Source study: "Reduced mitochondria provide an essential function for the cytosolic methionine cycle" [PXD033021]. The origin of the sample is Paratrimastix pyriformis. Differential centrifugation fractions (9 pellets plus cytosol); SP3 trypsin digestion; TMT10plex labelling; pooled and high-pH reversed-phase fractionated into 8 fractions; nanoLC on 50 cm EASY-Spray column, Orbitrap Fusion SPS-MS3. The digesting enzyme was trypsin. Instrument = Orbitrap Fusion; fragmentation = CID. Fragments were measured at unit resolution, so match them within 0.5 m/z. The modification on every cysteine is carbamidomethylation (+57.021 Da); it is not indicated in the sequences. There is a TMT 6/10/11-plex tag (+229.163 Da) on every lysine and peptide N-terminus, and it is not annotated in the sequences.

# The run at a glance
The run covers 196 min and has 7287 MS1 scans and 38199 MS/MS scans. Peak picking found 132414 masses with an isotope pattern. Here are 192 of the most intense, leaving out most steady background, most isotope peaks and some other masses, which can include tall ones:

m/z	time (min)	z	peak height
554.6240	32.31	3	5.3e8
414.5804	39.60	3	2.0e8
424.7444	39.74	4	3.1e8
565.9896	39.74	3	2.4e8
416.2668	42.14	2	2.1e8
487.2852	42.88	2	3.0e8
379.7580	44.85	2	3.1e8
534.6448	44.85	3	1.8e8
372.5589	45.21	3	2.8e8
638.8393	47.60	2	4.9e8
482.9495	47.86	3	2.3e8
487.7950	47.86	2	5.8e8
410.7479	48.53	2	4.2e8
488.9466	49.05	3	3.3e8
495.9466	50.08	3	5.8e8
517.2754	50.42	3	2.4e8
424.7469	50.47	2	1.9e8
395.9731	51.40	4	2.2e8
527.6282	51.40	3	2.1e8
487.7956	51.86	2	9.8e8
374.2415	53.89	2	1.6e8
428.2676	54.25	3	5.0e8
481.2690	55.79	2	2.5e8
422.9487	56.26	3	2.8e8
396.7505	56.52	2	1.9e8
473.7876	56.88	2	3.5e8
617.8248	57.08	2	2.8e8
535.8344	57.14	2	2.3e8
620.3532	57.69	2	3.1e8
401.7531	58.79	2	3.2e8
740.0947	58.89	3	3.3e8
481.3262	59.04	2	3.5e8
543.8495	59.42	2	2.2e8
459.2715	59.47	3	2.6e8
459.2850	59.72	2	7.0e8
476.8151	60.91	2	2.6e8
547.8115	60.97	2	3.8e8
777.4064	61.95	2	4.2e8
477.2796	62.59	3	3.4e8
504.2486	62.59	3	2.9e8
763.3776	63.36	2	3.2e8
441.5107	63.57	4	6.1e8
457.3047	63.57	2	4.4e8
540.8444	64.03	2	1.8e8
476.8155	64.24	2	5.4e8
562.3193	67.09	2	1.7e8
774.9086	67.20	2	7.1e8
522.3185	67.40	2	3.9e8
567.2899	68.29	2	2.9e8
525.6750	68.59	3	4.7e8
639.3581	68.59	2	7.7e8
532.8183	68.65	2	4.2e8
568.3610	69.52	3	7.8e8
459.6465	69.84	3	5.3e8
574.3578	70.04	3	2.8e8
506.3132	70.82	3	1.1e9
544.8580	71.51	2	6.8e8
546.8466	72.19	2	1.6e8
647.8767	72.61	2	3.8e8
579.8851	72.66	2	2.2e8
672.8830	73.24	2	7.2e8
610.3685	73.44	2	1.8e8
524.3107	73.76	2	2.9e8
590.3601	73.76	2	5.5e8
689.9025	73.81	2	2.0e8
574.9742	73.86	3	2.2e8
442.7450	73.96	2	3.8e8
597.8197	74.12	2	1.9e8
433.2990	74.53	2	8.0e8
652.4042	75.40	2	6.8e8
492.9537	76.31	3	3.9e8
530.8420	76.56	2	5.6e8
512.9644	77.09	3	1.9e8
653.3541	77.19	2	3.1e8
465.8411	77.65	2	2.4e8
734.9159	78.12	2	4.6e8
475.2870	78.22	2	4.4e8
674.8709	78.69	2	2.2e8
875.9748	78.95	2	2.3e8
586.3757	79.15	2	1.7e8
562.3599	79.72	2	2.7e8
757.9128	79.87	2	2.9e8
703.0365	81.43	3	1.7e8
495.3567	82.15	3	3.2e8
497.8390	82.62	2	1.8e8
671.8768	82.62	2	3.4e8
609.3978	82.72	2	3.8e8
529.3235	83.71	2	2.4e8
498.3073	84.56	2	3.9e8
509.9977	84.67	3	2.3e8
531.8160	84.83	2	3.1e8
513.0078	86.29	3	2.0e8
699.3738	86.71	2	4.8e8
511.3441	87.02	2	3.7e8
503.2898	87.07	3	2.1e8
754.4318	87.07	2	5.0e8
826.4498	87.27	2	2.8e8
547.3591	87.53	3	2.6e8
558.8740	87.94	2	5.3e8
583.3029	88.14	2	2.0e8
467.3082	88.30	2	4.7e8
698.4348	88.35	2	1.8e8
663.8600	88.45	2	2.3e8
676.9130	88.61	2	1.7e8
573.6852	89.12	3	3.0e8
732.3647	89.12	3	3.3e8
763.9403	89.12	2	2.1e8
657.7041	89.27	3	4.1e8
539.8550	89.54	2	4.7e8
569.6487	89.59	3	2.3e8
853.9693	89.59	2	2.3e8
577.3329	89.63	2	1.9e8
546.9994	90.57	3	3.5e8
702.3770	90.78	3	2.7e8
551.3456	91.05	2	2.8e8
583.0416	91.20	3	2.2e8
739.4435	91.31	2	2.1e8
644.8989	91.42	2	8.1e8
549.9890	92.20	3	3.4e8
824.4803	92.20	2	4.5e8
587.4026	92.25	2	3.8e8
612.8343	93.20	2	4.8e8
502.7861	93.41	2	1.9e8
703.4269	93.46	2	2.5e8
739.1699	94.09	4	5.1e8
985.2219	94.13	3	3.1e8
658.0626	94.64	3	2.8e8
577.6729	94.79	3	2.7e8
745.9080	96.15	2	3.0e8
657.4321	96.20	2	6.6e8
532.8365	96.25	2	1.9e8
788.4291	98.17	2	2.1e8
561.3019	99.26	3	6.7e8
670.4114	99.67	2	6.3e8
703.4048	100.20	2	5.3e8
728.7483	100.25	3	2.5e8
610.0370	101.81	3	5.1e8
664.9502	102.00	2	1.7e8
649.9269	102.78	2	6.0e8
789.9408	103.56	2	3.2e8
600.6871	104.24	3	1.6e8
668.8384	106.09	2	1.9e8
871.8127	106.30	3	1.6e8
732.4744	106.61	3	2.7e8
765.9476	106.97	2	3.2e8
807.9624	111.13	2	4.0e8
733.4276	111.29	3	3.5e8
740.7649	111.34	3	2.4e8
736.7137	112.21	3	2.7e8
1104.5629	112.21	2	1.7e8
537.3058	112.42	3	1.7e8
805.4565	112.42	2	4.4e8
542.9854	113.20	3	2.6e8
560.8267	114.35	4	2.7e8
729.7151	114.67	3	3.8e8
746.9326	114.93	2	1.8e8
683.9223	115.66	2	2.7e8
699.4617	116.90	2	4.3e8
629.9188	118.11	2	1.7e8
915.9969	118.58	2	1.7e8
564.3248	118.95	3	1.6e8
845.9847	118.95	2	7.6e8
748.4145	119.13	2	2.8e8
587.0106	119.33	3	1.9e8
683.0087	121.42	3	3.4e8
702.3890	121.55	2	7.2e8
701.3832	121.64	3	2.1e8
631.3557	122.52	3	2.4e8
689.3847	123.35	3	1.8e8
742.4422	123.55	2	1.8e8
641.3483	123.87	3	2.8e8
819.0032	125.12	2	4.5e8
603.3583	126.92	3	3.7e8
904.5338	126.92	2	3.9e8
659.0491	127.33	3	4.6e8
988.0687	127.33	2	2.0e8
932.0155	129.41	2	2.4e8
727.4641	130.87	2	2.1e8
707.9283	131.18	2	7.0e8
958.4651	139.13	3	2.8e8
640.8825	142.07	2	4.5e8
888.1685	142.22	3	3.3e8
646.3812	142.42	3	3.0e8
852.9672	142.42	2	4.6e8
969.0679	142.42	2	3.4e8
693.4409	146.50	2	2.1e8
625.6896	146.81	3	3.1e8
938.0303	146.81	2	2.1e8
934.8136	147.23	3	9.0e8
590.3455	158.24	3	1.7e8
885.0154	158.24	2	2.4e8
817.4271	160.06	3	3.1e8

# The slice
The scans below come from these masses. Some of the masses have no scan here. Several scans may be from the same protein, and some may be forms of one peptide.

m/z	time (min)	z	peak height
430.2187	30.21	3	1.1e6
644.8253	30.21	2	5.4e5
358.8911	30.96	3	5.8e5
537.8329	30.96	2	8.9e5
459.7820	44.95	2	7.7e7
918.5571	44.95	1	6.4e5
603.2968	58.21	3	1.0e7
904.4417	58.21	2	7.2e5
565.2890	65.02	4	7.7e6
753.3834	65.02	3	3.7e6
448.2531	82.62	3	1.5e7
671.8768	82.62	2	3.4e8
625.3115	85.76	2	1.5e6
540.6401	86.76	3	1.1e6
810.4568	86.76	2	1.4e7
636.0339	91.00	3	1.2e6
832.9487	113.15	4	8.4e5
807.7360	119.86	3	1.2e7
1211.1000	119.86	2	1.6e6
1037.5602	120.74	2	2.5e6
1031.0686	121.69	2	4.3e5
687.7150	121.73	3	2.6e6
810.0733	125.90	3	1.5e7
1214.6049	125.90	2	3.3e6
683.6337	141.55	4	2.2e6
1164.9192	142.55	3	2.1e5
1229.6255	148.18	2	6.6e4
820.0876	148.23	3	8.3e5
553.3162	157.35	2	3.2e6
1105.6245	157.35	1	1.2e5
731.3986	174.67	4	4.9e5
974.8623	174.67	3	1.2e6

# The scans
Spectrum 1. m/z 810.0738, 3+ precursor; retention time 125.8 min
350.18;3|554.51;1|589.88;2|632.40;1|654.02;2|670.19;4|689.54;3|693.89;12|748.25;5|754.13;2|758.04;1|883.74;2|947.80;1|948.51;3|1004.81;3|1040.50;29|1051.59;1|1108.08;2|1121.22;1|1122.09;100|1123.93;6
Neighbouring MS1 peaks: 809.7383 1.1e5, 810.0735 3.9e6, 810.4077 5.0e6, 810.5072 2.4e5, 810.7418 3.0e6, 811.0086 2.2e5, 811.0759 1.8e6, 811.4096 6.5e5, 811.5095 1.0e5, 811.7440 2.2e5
Interpretation: VNHDAIDLAQAECVELAYPA
Est. probability: 0.99
Fragment assignments: 1040.50 [b17(2+)], 693.89 [b17(3+)], 1004.81 [b16(2+)], 350.18 [y3], 689.54 [b11(2+)], 754.13 [b12(2+)]

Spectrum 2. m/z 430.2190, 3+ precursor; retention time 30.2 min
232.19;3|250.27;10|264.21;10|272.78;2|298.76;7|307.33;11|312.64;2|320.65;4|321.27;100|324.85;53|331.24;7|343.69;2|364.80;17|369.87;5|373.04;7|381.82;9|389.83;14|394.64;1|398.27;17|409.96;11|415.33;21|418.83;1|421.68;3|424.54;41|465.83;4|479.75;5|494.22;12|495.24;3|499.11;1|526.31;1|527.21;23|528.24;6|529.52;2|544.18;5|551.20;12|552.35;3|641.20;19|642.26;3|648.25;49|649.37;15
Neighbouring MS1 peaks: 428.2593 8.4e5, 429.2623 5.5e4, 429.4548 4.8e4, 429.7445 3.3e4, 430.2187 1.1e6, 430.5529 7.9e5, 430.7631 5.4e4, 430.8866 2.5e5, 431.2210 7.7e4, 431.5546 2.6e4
Interpretation: CHNPGYVGR
Est. probability: 0.99
Fragment assignments: 321.27 [b3(2+)], 324.85 [y6(2+)], 648.25 [y6], 527.21 [b2], 641.20 [b3], 398.27 [b5(2+)], 649.37 [y6 iso1], 551.20 [y5], 494.22 [y4], 264.21 [b2(2+)], 381.82 [y7(2+)], 331.24 [y3], 528.24 [b2 iso1], 479.75 [b6(2+)], 642.26 [b3 iso1], 495.24 [y4 iso1], 552.35 [y5 iso1], 232.19 [y2]

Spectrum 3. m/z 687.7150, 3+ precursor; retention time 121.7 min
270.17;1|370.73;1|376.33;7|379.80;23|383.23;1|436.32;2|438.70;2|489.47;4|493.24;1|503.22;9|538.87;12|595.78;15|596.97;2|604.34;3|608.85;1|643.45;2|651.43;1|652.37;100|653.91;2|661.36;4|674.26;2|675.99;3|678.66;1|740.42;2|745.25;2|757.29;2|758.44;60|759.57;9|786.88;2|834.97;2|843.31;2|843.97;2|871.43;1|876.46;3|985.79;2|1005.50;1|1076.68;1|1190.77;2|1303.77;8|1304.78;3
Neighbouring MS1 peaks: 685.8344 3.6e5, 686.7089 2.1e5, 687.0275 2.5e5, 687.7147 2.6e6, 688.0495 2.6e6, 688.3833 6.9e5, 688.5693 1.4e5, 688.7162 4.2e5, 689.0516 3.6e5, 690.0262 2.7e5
Interpretation: TTIEAMEANLPGDLK
Est. probability: 0.99
Fragment assignments: 652.37 [b10(2+)], 758.44 [y5], 379.80 [y5(2+)], 595.78 [b9(2+)], 538.87 [b8(2+)], 503.22 [b7(2+)], 759.57 [y5 iso1], 1303.77 [b10], 376.33 [y1], 489.47 [y2], 661.36 [y4], 876.46 [b6], 1304.78 [b10 iso1], 604.34 [y3], 436.32 [y6(2+)], 745.25 [b5], 1190.77 [b9], 1005.50 [b7]

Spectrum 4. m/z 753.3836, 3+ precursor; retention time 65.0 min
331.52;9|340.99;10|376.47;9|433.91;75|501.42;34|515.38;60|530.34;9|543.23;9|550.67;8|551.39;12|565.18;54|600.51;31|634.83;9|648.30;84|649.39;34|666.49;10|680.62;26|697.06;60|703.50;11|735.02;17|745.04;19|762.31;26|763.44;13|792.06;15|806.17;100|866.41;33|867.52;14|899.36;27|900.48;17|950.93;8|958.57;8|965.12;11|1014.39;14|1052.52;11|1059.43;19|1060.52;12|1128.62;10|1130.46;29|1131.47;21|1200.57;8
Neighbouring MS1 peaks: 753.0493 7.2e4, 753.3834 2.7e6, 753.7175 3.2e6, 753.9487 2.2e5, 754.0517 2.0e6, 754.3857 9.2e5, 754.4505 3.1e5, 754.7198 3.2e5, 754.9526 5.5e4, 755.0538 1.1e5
Compared with scan 2, the neutral mass is about 969.49 Da heavier. Shared peaks include scan 2's y5 and y6. Shifted by that mass, divided by the ion's charge: that scan's b3(2+) to 806.17 (b12(2+) here).
Interpretation: LVTHADYVACHNPGYVGR
Est. probability: 0.99
Fragment assignments: 806.17 [b12(2+)], 648.30 [y6], 433.91 [b6(2+)], 697.06 [y12(2+)], 515.38 [a3], 649.39 [y6 iso1], 866.41 [b6], 600.51 [b9(2+)], 1130.46 [y10], 899.36 [y8], 762.31 [y7], 680.62 [b10(2+)], 1131.47 [y10 iso1], 1059.43 [y9], 900.48 [y8 iso1], 1014.39 [b16(2+)], 867.52 [b6 iso1], 763.44 [y7 iso1], 551.39 [y5], 1060.52 [y9 iso1], 1128.62 [b8], 340.99 [b4(2+)], 530.34 [y9(2+)], 543.23 [b3], 376.47 [b5(2+)], 958.57 [y17(2+)]

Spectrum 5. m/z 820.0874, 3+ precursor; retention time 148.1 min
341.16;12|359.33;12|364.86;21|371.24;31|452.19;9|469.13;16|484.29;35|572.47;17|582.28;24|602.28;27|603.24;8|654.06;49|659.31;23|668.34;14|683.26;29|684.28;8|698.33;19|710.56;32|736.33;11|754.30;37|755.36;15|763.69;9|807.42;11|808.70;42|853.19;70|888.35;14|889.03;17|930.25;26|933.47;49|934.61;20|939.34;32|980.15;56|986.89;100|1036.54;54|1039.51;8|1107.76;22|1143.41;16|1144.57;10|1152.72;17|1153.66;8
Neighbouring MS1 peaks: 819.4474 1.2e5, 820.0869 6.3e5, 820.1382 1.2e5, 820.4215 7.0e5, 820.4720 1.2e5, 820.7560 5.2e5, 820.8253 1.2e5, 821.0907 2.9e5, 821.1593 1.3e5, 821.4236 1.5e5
Interpretation: EPGSFGEPLYLDVAATIQNAH
Est. probability: 0.99
Fragment assignments: 853.19 [b14(2+)], 933.47 [b7], 654.06 [b10(2+)], 754.30 [y7], 710.56 [b11(2+)], 939.34 [b16(2+)], 683.26 [y6], 930.25 [y17(2+) or b16-H2O(2+)], 582.28 [y5], 1107.76 [b19-H2O(2+)], 934.61 [b7 iso1], 469.13 [y4], 755.36 [y7 iso1], 888.35 [b15(2+)], 341.16 [y3], 807.42 [y8-H2O], 736.33 [y7-H2O], 763.69 [y14(2+)], 452.19 [y4-NH3], 1039.51 [y10], 684.28 [y6 iso1]

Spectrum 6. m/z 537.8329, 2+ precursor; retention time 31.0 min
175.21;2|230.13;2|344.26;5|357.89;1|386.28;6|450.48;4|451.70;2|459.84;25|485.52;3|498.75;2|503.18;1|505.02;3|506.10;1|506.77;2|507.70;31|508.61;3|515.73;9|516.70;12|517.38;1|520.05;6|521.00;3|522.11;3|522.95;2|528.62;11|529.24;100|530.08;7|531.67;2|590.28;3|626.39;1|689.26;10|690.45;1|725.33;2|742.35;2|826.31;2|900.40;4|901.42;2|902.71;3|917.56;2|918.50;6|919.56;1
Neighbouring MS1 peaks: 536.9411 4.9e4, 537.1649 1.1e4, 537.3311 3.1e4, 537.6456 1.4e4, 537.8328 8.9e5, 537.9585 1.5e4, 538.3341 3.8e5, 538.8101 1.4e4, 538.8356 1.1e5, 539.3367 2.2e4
Interpretation: RVSAVTGR
Est. probability: 0.99
Fragment assignments: 529.24 [parent-H2O(2+)], 689.26 [y7], 386.28 [b1], 900.40 [b7], 590.28 [y6], 725.33 [b5-NH3], 175.21 [y1], 901.42 [b7 iso1], 690.45 [y7 iso1]

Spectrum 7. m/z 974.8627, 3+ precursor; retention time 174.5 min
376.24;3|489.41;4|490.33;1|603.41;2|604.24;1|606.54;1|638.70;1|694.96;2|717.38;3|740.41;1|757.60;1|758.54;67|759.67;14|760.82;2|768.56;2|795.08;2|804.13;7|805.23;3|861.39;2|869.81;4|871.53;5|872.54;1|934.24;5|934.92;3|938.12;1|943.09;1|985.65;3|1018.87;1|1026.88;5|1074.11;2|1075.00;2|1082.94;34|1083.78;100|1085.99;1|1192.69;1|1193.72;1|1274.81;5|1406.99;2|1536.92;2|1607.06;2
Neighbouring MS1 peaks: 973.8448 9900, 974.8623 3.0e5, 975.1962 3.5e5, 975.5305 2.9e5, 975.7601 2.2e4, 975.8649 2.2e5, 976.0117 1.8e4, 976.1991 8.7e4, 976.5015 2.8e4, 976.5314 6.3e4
Compared with scan 3, this peptide measures about 861.44 Da heavier. The peaks in common include that scan's y1, y2 and y5. Moved by the same mass, divided by the ion's charge: scan 3's b7(2+) to 934.24 (b14(2+) here), b9(2+) to 1026.88 (b16(2+) here), b10(2+) to 1082.94 (b17(2+) here).
Interpretation: FLLNSPW(kyn)TTIEAMEANLPGDLK
Est. probability: 0.85
Fragment assignments: 758.54 [y5], 1082.94 [b17(2+)], 759.67 [y5 iso1], 804.13 [b12(2+)], 871.53 [y6], 1026.88 [b16(2+)], 934.24 [b14(2+)], 489.41 [y2], 869.81 [b13(2+)], 985.65 [y7], 717.38 [b4], 376.24 [y1], 872.54 [y6 iso1]

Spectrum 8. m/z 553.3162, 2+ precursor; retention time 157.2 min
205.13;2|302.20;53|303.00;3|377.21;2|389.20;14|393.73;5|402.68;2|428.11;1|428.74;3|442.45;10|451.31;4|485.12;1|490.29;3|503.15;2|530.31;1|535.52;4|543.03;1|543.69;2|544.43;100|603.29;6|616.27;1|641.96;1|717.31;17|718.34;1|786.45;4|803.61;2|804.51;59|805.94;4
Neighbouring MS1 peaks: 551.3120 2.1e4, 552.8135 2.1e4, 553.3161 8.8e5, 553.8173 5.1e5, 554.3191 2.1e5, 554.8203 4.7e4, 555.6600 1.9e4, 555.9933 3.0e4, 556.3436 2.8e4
Interpretation: FLLNSPW
Est. probability: 0.99
Fragment assignments: 544.43 [parent-H2O(2+)], 804.51 [b5], 302.20 [y2], 717.31 [b4], 389.20 [y3], 603.29 [b3], 786.45 [b5-H2O], 490.29 [b2], 503.15 [y4], 205.13 [y1], 718.34 [b4 iso1]

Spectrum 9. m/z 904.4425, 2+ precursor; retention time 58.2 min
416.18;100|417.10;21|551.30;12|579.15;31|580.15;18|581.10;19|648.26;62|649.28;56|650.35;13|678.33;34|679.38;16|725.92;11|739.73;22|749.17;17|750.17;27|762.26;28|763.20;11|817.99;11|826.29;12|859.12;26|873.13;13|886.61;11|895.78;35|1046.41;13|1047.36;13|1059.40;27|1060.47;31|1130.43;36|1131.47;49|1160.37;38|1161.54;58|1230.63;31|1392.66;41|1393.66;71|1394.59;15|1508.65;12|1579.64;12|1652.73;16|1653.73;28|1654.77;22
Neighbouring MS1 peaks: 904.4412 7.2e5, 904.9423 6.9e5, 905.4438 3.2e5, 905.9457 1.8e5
Relative to scan 4, this peptide measures about 450.26 Da lighter. The peaks in common include scan 4's y6, y7, y9 and y10. Moved by the same mass: that scan's b6 to 416.18 (b2 here), b8 to 678.33 (b4 here).
Interpretation: ADYVACHNPGYVGR
Est. probability: 0.99
Fragment assignments: 416.18 [b2], 648.26 [y6], 1392.66 [y12], 1160.37 [b8], 1130.43 [y10], 895.78 [parent-H2O(2+)], 678.33 [b4], 579.15 [b3], 762.26 [y7], 1059.40 [y9], 417.10 [b2 iso1], 679.38 [b4 iso1], 1046.41 [b7], 551.30 [y5 or a3], 763.20 [y7 iso1]

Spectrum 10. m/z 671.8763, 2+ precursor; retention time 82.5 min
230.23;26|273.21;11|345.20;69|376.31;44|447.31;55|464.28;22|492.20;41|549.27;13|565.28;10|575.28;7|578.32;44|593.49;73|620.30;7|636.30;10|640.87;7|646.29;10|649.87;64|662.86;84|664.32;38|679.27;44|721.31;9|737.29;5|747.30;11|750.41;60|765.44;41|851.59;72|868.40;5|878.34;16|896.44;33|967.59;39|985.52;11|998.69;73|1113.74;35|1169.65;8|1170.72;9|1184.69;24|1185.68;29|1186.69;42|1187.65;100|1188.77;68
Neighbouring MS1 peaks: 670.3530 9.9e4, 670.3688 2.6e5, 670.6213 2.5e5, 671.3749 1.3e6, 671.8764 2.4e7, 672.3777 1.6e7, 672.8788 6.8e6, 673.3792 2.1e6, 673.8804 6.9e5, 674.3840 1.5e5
Interpretation: DFTATMAK
Est. probability: 0.99
Fragment assignments: 662.86 [parent-H2O(2+)], 593.49 [b3], 998.69 [y7], 851.59 [y6], 345.20 [b1], 750.41 [y5], 447.31 [y2], 679.27 [y4], 578.32 [y3], 376.31 [y1], 492.20 [b2], 765.44 [b5], 967.59 [b7], 664.32 [b4], 896.44 [b6], 464.28 [a2], 878.34 [b6-H2O], 747.30 [b5-H2O], 646.29 [b4-H2O], 636.30 [a4], 565.28 [a3], 575.28 [b3-H2O], 737.29 [a5], 868.40 [a6]

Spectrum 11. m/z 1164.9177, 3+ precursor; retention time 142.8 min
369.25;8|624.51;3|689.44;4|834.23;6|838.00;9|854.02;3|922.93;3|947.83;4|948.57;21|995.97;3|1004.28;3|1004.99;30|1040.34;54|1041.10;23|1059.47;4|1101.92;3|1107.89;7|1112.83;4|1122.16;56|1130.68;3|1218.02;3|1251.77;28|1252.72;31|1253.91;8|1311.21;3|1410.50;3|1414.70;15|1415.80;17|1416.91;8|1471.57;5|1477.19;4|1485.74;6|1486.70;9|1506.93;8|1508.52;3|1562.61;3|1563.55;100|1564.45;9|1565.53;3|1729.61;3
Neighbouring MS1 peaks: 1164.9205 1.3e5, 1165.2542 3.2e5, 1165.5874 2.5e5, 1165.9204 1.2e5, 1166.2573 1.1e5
Relative to scan 1, the neutral mass is about 1064.53 Da heavier. The peaks in common include that scan's b11(2+), b16(2+) and b17(2+). Moved by the same mass: that scan's y3 to 1414.70 (y13 here).
Interpretation: VNHDAIDLAQAECVELAYPASWADAALPPR
Est. probability: 0.90
Fragment assignments: 1040.34 [b17(2+)], 1004.99 [b16(2+)], 1251.77 [y12], 1414.70 [y13], 1506.93 [b12], 369.25 [y3], 1107.89 [b8], 1485.74 [y14], 834.23 [b13(2+)], 947.83 [b15(2+)], 689.44 [b11(2+)], 1112.83 [b18-H2O(2+)], 624.51 [y6]

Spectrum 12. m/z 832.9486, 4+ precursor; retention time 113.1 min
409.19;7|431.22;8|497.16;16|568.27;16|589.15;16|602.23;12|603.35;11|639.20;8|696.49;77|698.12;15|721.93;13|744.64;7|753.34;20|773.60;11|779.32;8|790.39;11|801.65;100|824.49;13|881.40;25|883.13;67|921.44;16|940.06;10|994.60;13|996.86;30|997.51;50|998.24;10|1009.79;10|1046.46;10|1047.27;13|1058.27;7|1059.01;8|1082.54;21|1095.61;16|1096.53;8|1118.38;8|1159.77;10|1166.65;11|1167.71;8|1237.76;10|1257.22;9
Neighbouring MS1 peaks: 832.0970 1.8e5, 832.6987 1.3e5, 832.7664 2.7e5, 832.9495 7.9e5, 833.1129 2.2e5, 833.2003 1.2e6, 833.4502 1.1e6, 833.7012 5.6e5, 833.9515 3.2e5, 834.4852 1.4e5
Interpretation: TKEPGSFGEPLYLDVAATIQNAHQQR
Est. probability: 0.99
Fragment assignments: 801.65 [b11(2+)], 696.49 [b9(2+)], 883.13 [b12(2+)], 997.51 [b14(2+)], 881.40 [y7], 1082.54 [b16(2+)], 753.34 [y6], 1095.61 [y9], 568.27 [y4], 921.44 [y16(2+)], 994.60 [y8], 1166.65 [y10], 1237.76 [y11], 1009.79 [b24(3+)], 1046.46 [b15(2+) or b25-H2O(3+)], 1167.71 [y10 iso1], 431.22 [y3], 639.20 [y5], 1096.53 [y9 iso1], 409.19 [b3(2+)]

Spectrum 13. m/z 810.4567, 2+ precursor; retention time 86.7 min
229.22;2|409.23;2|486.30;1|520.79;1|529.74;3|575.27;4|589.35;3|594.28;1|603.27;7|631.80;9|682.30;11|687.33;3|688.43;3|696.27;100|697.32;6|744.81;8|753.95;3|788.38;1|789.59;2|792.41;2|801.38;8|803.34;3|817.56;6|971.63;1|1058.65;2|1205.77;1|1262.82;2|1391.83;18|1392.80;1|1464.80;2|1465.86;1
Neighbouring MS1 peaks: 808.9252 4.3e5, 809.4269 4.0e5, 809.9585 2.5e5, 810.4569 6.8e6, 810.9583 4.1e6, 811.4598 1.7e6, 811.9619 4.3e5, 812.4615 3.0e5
Interpretation: TKEPGSFGEPL
Est. probability: 0.99
Fragment assignments: 696.27 [b9(2+)], 1391.83 [b9], 631.80 [b8(2+)], 801.38 [parent-H2O(2+)], 817.56 [b3], 803.34 [y8], 789.59 [a3], 1058.65 [b6], 1262.82 [b8], 229.22 [y2], 1392.80 [b9 iso1], 1205.77 [b7], 971.63 [b5]

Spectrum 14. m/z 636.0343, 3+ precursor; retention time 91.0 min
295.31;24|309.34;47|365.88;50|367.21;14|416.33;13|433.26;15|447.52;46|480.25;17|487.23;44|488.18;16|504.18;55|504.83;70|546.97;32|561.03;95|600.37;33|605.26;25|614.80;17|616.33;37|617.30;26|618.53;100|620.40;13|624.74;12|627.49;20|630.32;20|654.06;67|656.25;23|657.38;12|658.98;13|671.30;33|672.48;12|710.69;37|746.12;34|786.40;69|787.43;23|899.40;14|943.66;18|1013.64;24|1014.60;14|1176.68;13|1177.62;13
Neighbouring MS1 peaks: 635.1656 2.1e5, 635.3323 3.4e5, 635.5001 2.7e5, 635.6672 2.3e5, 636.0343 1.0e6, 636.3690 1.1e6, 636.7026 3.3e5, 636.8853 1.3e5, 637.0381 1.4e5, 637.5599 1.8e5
Interpretation: HIHLYNIDAIAVAAR
Est. probability: 0.99
Fragment assignments: 618.53 [b8(2+)], 561.03 [b7(2+)], 786.40 [y8], 654.06 [b9(2+)], 504.18 [b6(2+)], 365.88 [b4(2+)], 309.34 [b3(2+)], 447.52 [b5(2+)], 487.23 [y5], 710.69 [b10(2+)], 746.12 [b11(2+)], 600.37 [y6], 671.30 [y7], 1013.64 [y10], 787.43 [y8 iso1], 630.32 [parent-H2O(3+)], 480.25 [b2], 488.18 [y5 iso1], 367.21 [b1], 899.40 [y9], 1014.60 [y10 iso1], 1176.68 [y11], 416.33 [y4], 672.48 [y7 iso1]

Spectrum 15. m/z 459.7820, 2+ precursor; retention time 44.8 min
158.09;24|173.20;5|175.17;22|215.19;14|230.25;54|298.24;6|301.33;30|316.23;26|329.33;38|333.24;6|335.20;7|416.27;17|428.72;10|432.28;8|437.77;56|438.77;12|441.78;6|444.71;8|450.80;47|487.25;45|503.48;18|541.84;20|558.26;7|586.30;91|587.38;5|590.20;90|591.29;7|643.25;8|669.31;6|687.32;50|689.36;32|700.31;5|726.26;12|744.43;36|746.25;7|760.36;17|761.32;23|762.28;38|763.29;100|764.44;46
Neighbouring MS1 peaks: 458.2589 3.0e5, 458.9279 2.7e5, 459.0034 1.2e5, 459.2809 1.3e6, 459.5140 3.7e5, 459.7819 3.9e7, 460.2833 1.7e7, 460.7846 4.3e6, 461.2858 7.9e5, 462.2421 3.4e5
Compared with scan 6, the neutral mass is about 156.10 Da lighter. Recurring here: that scan's y1 and y6. Moved by the same mass: that scan's b7 to 744.43 (b6 here).
Interpretation: VSAVTGR
Est. probability: 0.99
Fragment assignments: 586.30 [b4], 590.20 [y6], 687.32 [b5], 450.80 [parent-H2O(2+)], 487.25 [b3], 329.33 [b1], 744.43 [b6], 301.33 [a1], 316.23 [y3-NH3], 158.09 [y1-NH3], 175.17 [y1], 503.48 [y5], 416.27 [b2], 215.19 [y2-NH3], 726.26 [b6-H2O], 432.28 [y4], 591.29 [y6 iso1], 333.24 [y3], 669.31 [b5-H2O], 587.38 [b4 iso1]

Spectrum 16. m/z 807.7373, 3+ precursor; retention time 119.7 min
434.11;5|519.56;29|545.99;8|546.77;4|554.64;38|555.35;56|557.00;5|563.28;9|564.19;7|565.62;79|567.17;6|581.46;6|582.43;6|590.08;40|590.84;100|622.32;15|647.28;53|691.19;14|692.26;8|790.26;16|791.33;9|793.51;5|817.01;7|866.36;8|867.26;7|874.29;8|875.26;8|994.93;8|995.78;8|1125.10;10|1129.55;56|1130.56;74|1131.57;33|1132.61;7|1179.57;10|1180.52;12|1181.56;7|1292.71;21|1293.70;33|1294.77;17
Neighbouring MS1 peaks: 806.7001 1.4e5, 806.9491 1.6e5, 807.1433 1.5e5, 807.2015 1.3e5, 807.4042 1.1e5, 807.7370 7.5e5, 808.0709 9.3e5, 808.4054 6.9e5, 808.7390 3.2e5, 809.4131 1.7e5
Interpretation: EASNNEYAALPEIVQEQMR
Est. probability: 0.90
Fragment assignments: 565.62 [y9(2+)], 1129.55 [y9], 647.28 [b10(2+)], 590.08 [b9(2+)], 519.56 [b7(2+)], 1292.71 [b10], 790.26 [y6], 622.32 [y10(2+)], 691.19 [y5], 1179.57 [b9], 791.33 [y6 iso1], 563.28 [y4], 866.36 [b14(2+)], 994.93 [b16(2+)], 874.29 [b6], 692.26 [y5 iso1], 581.46 [b9-H2O(2+)], 434.11 [y3]

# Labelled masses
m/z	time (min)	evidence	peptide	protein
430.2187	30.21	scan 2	CHNPGYVGR	Pyruvate:ferredoxin oxidoreductase (A0ABQ8UHW7)
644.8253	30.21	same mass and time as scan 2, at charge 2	CHNPGYVGR	Pyruvate:ferredoxin oxidoreductase (A0ABQ8UHW7)
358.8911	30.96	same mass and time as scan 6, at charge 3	RVSAVTGR	Pyruvate:ferredoxin oxidoreductase (A0ABQ8UHW7)
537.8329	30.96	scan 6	RVSAVTGR	Pyruvate:ferredoxin oxidoreductase (A0ABQ8UHW7)
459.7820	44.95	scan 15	VSAVTGR	Pyruvate:ferredoxin oxidoreductase (A0ABQ8UHW7)
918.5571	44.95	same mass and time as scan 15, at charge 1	VSAVTGR	Pyruvate:ferredoxin oxidoreductase (A0ABQ8UHW7)
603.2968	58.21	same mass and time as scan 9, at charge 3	ADYVACHNPGYVGR	Pyruvate:ferredoxin oxidoreductase (A0ABQ8UHW7)
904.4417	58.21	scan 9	ADYVACHNPGYVGR	Pyruvate:ferredoxin oxidoreductase (A0ABQ8UHW7)
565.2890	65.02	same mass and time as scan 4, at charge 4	LVTHADYVACHNPGYVGR	Pyruvate:ferredoxin oxidoreductase (A0ABQ8UHW7)
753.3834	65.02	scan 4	LVTHADYVACHNPGYVGR	Pyruvate:ferredoxin oxidoreductase (A0ABQ8UHW7)
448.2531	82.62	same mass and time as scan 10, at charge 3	DFTATMAK	Pyruvate:ferredoxin oxidoreductase (A0ABQ8UHW7)
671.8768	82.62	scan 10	DFTATMAK	Pyruvate:ferredoxin oxidoreductase (A0ABQ8UHW7)
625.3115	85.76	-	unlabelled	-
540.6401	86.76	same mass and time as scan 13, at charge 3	TKEPGSFGEPL	Pyruvate:ferredoxin oxidoreductase (A0ABQ8UHW7)
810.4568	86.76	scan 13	TKEPGSFGEPL	Pyruvate:ferredoxin oxidoreductase (A0ABQ8UHW7)
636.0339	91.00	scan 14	HIHLYNIDAIAVAAR	Pyruvate:ferredoxin oxidoreductase (A0ABQ8UHW7)
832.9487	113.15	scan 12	TKEPGSFGEPLYLDVAATIQNAHQQR	Pyruvate:ferredoxin oxidoreductase (A0ABQ8UHW7)
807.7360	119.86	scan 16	EASNNEYAALPEIVQEQMR	Pyruvate:ferredoxin oxidoreductase (A0ABQ8UHW7)
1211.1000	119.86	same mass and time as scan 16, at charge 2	EASNNEYAALPEIVQEQMR	Pyruvate:ferredoxin oxidoreductase (A0ABQ8UHW7)
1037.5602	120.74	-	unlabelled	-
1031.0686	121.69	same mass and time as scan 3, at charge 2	TTIEAMEANLPGDLK	Pyruvate:ferredoxin oxidoreductase (A0ABQ8UHW7)
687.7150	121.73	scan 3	TTIEAMEANLPGDLK	Pyruvate:ferredoxin oxidoreductase (A0ABQ8UHW7)
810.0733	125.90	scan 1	VNHDAIDLAQAECVELAYPA	Pyruvate:ferredoxin oxidoreductase (A0ABQ8UHW7)
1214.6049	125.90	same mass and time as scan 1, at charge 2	VNHDAIDLAQAECVELAYPA	Pyruvate:ferredoxin oxidoreductase (A0ABQ8UHW7)
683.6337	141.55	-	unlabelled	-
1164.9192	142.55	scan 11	VNHDAIDLAQAECVELAYPASWADAALPPR	Pyruvate:ferredoxin oxidoreductase (A0ABQ8UHW7)
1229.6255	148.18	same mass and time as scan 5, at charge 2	EPGSFGEPLYLDVAATIQNAH	Pyruvate:ferredoxin oxidoreductase (A0ABQ8UHW7)
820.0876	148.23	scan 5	EPGSFGEPLYLDVAATIQNAH	Pyruvate:ferredoxin oxidoreductase (A0ABQ8UHW7)
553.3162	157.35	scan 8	FLLNSPW	Pyruvate:ferredoxin oxidoreductase (A0ABQ8UHW7)
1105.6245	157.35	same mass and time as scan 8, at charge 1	FLLNSPW	Pyruvate:ferredoxin oxidoreductase (A0ABQ8UHW7)
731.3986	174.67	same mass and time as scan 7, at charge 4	FLLNSPW(kyn)TTIEAMEANLPGDLK	Pyruvate:ferredoxin oxidoreductase (A0ABQ8UHW7)
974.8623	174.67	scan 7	FLLNSPW(kyn)TTIEAMEANLPGDLK	Pyruvate:ferredoxin oxidoreductase (A0ABQ8UHW7)

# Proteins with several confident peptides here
- Scans 1, 2, 3, 4, 5, 6, 7, 8, 9, 10, 11, 12, 13, 14, 15 and 16: 16 peptides of Pyruvate:ferredoxin oxidoreductase (PAPYR_5359, A0ABQ8UHW7). These scans cover residues 229-255, 329-354, 367-374, 478-495, 508-529, 536-550 and 599-628 of its 1200 residues.